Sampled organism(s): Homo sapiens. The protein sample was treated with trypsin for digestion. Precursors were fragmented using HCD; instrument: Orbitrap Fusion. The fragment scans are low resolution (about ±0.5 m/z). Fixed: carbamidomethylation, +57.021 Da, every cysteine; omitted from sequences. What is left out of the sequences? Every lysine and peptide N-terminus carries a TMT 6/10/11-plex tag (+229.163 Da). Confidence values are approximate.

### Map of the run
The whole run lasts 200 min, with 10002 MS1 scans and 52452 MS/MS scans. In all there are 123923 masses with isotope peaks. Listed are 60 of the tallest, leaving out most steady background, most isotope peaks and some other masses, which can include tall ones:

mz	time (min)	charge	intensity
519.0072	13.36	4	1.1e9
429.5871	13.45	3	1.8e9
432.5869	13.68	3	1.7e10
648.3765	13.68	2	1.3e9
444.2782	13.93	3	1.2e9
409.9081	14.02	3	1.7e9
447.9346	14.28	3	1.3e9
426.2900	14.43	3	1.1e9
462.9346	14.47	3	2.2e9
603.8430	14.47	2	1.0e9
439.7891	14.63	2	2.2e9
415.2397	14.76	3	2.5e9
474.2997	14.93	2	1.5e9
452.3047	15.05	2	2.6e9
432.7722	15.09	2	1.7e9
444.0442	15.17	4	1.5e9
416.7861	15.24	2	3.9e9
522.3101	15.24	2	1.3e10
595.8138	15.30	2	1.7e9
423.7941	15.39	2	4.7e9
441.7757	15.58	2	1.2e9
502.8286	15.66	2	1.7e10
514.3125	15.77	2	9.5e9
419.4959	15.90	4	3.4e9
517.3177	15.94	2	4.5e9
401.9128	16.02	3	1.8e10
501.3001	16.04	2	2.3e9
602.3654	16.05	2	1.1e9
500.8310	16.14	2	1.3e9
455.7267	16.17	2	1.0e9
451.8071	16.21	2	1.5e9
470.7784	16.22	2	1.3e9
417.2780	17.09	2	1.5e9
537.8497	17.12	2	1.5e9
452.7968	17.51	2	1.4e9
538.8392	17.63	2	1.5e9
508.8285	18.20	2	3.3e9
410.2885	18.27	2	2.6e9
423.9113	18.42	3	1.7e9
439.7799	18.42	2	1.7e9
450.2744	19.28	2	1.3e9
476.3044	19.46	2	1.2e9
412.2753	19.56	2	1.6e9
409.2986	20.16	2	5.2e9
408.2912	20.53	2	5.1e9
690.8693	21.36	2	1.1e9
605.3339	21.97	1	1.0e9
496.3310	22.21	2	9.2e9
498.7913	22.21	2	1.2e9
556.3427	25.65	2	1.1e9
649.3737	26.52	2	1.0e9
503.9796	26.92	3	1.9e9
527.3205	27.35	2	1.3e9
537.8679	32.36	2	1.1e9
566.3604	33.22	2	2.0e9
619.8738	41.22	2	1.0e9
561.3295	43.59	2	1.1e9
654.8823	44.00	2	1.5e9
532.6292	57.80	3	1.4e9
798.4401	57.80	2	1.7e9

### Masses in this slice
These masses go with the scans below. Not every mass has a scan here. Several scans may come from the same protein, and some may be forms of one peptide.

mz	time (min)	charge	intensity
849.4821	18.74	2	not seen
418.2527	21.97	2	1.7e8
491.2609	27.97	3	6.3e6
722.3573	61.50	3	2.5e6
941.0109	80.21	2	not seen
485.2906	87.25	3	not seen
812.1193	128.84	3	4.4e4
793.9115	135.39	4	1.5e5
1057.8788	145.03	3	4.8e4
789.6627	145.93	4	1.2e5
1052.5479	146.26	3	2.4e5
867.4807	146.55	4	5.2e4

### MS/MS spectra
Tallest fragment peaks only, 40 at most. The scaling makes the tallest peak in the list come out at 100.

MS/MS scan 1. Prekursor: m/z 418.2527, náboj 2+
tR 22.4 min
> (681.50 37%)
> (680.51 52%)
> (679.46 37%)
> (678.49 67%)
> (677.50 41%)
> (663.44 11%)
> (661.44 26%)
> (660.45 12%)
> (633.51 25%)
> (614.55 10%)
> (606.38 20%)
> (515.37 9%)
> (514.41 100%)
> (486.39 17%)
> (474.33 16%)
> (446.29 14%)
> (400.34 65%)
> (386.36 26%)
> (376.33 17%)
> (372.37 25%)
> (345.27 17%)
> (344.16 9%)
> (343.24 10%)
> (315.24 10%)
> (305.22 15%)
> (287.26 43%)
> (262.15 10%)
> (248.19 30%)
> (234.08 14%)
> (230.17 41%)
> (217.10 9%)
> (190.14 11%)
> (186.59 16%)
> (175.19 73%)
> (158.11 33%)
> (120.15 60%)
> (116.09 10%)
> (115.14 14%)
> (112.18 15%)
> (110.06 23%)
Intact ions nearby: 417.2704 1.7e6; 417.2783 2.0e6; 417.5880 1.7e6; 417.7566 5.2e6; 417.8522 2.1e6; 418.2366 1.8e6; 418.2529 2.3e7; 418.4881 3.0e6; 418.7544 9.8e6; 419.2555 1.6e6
Peaks accounted for: -
Sequences that fit: no confident match

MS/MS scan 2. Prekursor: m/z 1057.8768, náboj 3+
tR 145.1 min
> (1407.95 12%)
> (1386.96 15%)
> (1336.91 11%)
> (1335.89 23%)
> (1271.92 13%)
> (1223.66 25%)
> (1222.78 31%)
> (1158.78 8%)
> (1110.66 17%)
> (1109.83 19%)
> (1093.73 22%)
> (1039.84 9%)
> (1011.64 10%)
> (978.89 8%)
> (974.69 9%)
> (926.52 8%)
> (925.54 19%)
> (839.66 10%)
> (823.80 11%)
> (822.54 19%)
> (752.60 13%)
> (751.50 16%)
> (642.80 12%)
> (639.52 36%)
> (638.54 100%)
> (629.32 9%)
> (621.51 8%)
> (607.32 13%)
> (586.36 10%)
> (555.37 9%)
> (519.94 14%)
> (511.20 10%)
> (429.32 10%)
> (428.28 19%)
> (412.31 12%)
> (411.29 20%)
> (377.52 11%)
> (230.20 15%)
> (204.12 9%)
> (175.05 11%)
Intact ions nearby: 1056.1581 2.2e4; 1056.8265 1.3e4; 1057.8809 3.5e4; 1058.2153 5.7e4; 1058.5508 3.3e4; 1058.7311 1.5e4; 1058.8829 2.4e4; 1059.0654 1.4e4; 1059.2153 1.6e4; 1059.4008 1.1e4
Peaks accounted for: {"175.05": "y(1)", "428.28": "y(4)", "638.54": "y(6)", "751.50": "y(7)", "822.54": "y(8)", "978.89": "y(10)", "1093.73": "y(11)", "1222.78": "y(12)", "1407.95": "y(14)", "607.32": "b(3)", "925.54": "b(6)", "519.94": "b(7)++", "1109.83": "b(8)", "1335.89": "b(10)", "411.29": "y(4)-NH3", "621.51": "y(6)-NH3", "639.52": "y(6) M+1", "926.52": "b(6) M+1", "1110.66": "b(8) M+1", "1223.66": "y(12) M+1", "1336.91": "b(10) M+1"}
Sequences that fit:
- M(ox)TEFGNLALIDQDAGQEDGVAIPLPGVR (confidence 0.99)

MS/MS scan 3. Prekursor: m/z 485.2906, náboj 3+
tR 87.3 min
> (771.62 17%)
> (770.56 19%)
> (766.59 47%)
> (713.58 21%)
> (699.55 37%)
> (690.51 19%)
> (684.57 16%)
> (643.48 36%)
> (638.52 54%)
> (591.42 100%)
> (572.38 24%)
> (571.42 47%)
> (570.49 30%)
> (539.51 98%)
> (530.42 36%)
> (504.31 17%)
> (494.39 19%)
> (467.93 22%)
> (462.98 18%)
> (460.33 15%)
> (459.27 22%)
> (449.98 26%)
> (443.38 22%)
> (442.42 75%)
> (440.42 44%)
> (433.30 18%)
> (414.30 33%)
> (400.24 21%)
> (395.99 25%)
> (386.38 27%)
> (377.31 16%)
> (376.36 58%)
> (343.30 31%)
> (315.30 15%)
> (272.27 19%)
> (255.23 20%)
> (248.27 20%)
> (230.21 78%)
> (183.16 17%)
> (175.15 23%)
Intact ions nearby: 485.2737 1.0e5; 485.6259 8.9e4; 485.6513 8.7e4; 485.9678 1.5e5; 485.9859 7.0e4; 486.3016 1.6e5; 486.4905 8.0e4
Peaks accounted for: {"175.15": "y(1)", "272.27": "y(2)", "571.42": "y(5)", "684.57": "y(6)", "343.30": "b(1)", "570.49": "b(3)", "699.55": "b(4)", "770.56": "b(5)", "255.23": "y(2)-NH3", "315.30": "a(1)"}
Sequences that fit:
- LVQEALEAVPR (confidence 0.99)

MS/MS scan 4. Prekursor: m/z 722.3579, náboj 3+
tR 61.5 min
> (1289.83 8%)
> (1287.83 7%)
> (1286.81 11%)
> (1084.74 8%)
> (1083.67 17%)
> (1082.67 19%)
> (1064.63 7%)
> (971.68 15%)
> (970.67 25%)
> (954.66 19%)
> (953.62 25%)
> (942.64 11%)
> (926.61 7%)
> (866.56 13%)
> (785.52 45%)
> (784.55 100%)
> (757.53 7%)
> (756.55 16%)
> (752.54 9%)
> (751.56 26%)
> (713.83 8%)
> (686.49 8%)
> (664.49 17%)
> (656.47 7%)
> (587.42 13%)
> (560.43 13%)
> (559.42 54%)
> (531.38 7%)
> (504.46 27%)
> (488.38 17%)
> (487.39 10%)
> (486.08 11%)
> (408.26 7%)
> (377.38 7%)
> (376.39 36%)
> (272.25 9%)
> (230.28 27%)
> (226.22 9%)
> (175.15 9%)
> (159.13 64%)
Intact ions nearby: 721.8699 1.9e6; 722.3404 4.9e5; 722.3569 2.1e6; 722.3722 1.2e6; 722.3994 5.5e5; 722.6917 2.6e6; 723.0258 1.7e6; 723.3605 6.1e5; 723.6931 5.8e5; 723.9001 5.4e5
Peaks accounted for: {"376.39": "y(1)", "504.46": "y(2)", "664.49": "y(3)", "751.56": "y(4)", "866.56": "y(5)", "953.62": "y(6)", "1082.67": "y(7)", "488.38": "b(2)", "559.42": "b(3)", "656.47": "b(4)", "784.55": "b(5)", "970.67": "b(6)", "486.08": "b(6)++", "487.39": "y(2)-NH3", "1064.63": "y(7)-H2O", "531.38": "a(3)", "756.55": "a(5)", "942.64": "a(6)", "159.13": "immonium W", "377.38": "y(1) M+1", "560.43": "b(3) M+1", "752.54": "y(4) M+1", "785.52": "b(5) M+1", "954.66": "y(6) M+1", "971.68": "b(6) M+1"}
Sequences that fit:
- EEAPQWLESDSCQK (confidence 0.99)

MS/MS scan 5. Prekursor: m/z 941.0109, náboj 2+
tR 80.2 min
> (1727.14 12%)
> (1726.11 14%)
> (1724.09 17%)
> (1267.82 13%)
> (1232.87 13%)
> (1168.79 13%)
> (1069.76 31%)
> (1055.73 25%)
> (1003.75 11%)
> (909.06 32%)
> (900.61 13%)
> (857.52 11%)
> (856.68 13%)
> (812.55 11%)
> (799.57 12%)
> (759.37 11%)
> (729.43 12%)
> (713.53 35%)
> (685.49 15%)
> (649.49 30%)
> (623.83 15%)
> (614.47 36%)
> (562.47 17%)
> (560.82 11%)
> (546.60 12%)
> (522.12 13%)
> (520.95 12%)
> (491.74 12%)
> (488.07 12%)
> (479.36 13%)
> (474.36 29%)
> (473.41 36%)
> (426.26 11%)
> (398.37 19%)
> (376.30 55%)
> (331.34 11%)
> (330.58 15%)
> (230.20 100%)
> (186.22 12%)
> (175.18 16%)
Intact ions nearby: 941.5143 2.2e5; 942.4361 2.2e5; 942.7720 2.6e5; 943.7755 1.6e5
Peaks accounted for: {"376.30": "y(1)", "562.47": "y(2)", "649.49": "y(3)", "812.55": "y(4)", "1055.73": "y(6)", "1168.79": "y(7)", "1267.82": "y(8)", "398.37": "b(2)", "614.47": "b(4)", "713.53": "b(5)", "1069.76": "b(8)", "1232.87": "b(9)", "685.49": "a(5)"}
Sequences that fit:
- PASEVINEYSWK (confidence 0.99)

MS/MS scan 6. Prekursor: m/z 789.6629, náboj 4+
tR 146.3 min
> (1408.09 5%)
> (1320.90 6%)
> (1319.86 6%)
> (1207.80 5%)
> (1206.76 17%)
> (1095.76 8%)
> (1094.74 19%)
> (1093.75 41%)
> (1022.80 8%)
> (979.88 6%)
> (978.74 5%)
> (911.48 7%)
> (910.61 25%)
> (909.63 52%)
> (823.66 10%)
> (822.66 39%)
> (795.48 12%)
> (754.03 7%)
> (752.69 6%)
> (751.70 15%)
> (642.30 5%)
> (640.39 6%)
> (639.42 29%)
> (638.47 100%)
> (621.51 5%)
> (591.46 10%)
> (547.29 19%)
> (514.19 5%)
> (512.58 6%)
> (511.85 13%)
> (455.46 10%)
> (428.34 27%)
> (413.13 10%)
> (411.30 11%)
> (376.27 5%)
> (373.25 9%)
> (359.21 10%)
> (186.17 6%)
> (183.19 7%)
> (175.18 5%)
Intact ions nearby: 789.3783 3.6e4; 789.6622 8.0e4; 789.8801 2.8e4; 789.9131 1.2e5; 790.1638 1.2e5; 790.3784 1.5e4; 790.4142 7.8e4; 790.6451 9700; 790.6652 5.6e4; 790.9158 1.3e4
Compared with scan 2, the neutral mass is about 15.99 Da lighter. The peaks in common include scan 2's y(1), y(4), y(6), y(7), y(8), y(10) and y(11). Shifted by that mass, divided by the ion's charge: that scan's b(3) to 591.46, b(6) to 909.63, b(7)++ to 511.85, b(10) to 1319.86.
Peaks accounted for: {"175.18": "y(1)", "428.34": "y(4)", "638.47": "y(6)", "751.70": "y(7)", "376.27": "y(7)++", "822.66": "y(8)", "978.74": "y(10)", "1093.75": "y(11)", "591.46": "b(3)", "795.48": "b(5)", "909.63": "b(6)", "455.46": "b(6)++", "1022.80": "b(7)", "511.85": "b(7)++", "1206.76": "b(9)", "1319.86": "b(10)", "411.30": "y(4)-NH3", "621.51": "y(6)-NH3", "547.29": "y(11)++ or b(8)++", "639.42": "y(6) M+1", "752.69": "y(7) M+1", "823.66": "y(8) M+1", "910.61": "b(6) M+1", "1094.74": "y(11) M+1", "1207.80": "b(9) M+1", "1320.90": "b(10) M+1"}
Sequences that fit:
- MTEFGNLALIDQDAGQEDGVAIPLPGVR (confidence 0.99)

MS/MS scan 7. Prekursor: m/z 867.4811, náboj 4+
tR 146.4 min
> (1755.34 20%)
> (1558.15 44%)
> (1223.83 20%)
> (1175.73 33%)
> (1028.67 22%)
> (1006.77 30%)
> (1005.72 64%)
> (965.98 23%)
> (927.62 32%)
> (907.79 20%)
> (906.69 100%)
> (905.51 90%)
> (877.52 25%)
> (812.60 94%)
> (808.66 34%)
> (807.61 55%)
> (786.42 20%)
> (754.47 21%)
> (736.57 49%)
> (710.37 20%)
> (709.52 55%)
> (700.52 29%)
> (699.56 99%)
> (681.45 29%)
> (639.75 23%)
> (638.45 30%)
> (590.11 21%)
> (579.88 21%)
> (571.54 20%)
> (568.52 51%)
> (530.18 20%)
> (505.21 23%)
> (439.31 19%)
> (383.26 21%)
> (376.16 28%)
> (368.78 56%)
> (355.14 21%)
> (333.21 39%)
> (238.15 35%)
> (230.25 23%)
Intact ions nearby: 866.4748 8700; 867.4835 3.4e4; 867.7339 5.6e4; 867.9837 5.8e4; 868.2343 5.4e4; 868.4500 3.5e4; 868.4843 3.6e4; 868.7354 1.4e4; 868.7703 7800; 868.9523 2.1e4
Peaks accounted for: -
Sequences that fit: unknown

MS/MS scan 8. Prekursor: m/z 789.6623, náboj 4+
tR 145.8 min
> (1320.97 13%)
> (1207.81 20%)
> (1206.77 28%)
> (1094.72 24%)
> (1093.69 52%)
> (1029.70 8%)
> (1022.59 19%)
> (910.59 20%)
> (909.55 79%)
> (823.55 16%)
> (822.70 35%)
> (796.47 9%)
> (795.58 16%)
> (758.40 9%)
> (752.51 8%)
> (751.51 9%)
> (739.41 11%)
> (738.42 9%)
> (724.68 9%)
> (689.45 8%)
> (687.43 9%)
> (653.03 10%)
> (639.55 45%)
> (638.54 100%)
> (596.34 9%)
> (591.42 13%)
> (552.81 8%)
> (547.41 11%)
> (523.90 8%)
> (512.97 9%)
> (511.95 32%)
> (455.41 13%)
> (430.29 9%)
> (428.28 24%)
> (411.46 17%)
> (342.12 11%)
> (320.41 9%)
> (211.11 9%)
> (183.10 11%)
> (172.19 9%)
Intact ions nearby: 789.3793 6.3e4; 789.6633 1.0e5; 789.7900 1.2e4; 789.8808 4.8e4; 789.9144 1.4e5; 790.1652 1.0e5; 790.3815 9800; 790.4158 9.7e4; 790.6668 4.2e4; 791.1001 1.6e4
Same precursor as scan 6. Shared peaks include that scan's b(6)++, b(7), b(7)++, b(9), y(4), y(6), y(7) and y(8).
Peaks accounted for: {"428.28": "y(4)", "638.54": "y(6)", "751.51": "y(7)", "822.70": "y(8)", "591.42": "b(3)", "738.42": "b(4)", "795.58": "b(5)", "909.55": "b(6)", "455.41": "b(6)++", "1022.59": "b(7)", "511.95": "b(7)++", "1206.77": "b(9)", "547.41": "y(11)++ or b(8)++", "1093.69": "b(8) or y(11)", "639.55": "y(6) M+1", "796.47": "b(5) M+1", "823.55": "y(8) M+1", "910.59": "b(6) M+1", "1207.81": "b(9) M+1"}
Sequences that fit:
- MTEFGNLALIDQDAGQEDGVAIPLPGVR (confidence 0.90)

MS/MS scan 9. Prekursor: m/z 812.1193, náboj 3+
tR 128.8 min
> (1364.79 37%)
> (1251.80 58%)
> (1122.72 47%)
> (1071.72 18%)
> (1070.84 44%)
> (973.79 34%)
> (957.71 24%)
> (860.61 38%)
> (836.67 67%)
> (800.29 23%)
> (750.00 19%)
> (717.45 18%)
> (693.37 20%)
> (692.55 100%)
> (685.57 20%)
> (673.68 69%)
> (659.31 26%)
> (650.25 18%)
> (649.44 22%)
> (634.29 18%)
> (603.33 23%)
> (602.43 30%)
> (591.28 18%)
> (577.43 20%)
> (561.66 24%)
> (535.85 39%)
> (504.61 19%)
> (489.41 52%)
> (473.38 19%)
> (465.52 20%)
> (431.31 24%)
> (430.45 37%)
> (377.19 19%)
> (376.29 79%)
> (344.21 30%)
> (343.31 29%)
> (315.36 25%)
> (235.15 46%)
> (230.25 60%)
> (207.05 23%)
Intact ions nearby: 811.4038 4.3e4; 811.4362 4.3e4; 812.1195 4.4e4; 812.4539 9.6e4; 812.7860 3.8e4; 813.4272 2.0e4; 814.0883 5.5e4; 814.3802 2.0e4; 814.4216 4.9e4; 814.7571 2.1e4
Peaks accounted for: {"376.29": "y(1)", "489.41": "y(2)", "602.43": "y(3)", "673.68": "y(4)", "836.67": "y(5)", "973.79": "y(6)", "1070.84": "y(7)", "343.31": "b(1)", "430.45": "b(2)", "577.43": "b(3)", "692.55": "b(4)", "860.61": "b(6)", "504.61": "b(7)++", "1122.72": "b(8)", "1251.80": "b(9)", "1364.79": "b(10)", "800.29": "b(12)++", "315.36": "a(1)", "377.19": "y(1) M+1", "693.37": "b(4) M+1", "1071.72": "y(7) M+1"}
Sequences that fit:
- LSFDPAFDELPHYALLK (confidence 0.99)

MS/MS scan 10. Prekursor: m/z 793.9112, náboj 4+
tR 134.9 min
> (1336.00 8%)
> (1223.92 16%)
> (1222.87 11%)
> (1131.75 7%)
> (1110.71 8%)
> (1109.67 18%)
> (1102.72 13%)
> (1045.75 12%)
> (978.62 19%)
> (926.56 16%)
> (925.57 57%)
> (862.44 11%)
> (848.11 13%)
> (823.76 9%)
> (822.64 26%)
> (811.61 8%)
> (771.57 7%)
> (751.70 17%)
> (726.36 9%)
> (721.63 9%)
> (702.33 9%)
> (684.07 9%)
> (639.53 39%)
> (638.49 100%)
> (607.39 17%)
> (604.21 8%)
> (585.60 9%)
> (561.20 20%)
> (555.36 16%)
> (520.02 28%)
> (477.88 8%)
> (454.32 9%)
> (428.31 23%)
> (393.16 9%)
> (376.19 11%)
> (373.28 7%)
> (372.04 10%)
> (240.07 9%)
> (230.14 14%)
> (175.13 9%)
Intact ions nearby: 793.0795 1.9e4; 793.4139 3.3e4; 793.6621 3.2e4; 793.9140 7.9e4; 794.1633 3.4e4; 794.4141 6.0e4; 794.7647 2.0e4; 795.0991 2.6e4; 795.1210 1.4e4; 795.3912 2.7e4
Peaks accounted for: {"175.13": "y(1)", "428.31": "y(4)", "638.49": "y(6)", "751.70": "y(7)", "822.64": "y(8)", "978.62": "y(10)", "1222.87": "y(12)", "607.39": "b(3)", "811.61": "b(5)", "925.57": "b(6)", "520.02": "b(7)++", "1109.67": "b(8)", "555.36": "b(8)++", "639.53": "y(6) M+1", "823.76": "y(8) M+1", "926.56": "b(6) M+1", "1110.71": "b(8) M+1"}
Sequences that fit:
- M(ox)TEFGNLALIDQDAGQEDGVAIPLPGVR at M+1 (confidence 0.90)

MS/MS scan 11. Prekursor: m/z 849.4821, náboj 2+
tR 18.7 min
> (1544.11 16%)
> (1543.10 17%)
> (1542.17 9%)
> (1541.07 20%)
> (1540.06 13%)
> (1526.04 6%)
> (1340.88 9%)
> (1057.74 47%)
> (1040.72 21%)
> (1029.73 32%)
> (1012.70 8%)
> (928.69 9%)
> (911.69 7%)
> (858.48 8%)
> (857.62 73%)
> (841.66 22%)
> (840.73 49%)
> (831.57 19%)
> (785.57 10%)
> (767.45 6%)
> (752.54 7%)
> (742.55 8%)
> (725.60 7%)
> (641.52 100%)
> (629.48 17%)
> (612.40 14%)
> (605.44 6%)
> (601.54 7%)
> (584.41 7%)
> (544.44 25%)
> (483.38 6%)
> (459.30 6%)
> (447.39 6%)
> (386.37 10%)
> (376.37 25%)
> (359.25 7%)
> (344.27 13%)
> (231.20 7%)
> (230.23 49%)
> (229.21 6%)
Peaks accounted for: {"376.37": "y(1)", "447.39": "y(2)", "544.44": "y(3)", "641.52": "y(4)", "386.37": "b(1)", "629.48": "b(3)", "742.55": "b(4)", "857.62": "b(5)", "928.69": "b(6)", "1057.74": "b(7)", "359.25": "y(1)-NH3", "752.54": "y(5)-H2O", "483.38": "b(2)-NH3", "612.40": "b(3)-NH3", "725.60": "b(4)-NH3", "911.69": "b(6)-NH3", "1040.72": "b(7)-NH3", "601.54": "a(3)", "840.73": "precursor-H2O++", "858.48": "b(5) M+1"}
Sequences that fit:
- RNEIDAEPPAK (confidence 0.99)

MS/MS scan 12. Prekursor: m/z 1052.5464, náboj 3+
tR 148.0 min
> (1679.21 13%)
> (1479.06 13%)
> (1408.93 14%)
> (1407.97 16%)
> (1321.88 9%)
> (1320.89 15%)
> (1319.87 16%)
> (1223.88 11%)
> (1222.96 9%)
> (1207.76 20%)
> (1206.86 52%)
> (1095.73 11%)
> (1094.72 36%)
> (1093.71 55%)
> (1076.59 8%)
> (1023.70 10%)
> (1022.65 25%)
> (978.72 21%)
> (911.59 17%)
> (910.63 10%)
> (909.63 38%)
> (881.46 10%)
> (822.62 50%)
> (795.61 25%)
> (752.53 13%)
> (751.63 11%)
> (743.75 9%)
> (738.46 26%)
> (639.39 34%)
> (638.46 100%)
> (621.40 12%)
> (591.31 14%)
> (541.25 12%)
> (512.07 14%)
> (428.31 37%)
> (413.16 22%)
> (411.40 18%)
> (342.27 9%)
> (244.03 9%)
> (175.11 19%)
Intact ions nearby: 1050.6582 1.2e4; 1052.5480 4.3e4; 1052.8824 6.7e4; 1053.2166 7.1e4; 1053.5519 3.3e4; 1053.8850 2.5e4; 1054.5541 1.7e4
The same neutral mass as scan 8, at another charge, but 2 min later. The peaks in common include scan 8's b(6), b(7), b(7)++, b(9), y(4), y(6), y(7) and y(8).
Peaks accounted for: {"175.11": "y(1)", "428.31": "y(4)", "541.25": "y(5)", "638.46": "y(6)", "751.63": "y(7)", "822.62": "y(8)", "978.72": "y(10)", "1222.96": "y(12)", "1407.97": "y(14)", "1479.06": "y(15)", "591.31": "b(3)", "738.46": "b(4)", "795.61": "b(5)", "909.63": "b(6)", "1022.65": "b(7)", "512.07": "b(7)++", "1206.86": "b(9)", "1319.87": "b(10)", "411.40": "y(4)-NH3", "621.40": "y(6)-NH3", "881.46": "a(6)", "1076.59": "b(8)-NH3 or y(11)-NH3", "1093.71": "y(11) or b(8)", "639.39": "y(6) M+1", "910.63": "b(6) M+1", "1023.70": "b(7) M+1", "1207.76": "b(9) M+1", "1320.89": "b(10) M+1", "1408.93": "y(14) M+1"}
Sequences that fit:
- MTEFGNLALIDQDAGQEDGVAIPLPGVR (confidence 0.99)

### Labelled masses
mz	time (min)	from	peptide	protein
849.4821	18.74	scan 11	RNEIDAEPPAK	BRIX1
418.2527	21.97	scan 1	not assigned	-
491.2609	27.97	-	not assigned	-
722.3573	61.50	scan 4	EEAPQWLESDSCQK	WDFY1
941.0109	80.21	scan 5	PASEVINEYSWK	USE1
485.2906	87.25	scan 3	LVQEALEAVPR	PWP2
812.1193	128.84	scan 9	LSFDPAFDELPHYALLK	BRIX1
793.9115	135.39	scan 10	M(ox)TEFGNLALIDQDAGQEDGVAIPLPGVR at M+1	PWP2
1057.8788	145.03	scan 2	M(ox)TEFGNLALIDQDAGQEDGVAIPLPGVR	PWP2
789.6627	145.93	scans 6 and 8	MTEFGNLALIDQDAGQEDGVAIPLPGVR	PWP2
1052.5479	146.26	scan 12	MTEFGNLALIDQDAGQEDGVAIPLPGVR	PWP2
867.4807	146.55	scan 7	not assigned	-

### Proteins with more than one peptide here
- Scans 2, 3, 6, 8, 10 and 12: 2 peptides of Periodic tryptophan protein 2 homolog (PWP2, Q15269). These scans cover residues 663-690 and 774-784 of its 919 residues.
- Scans 9 and 11: 2 peptides of Ribosome biogenesis protein BRX1 homolog (BRIX1, Q8TDN6). These scans cover residues 21-31 and 166-182 of its 353 residues.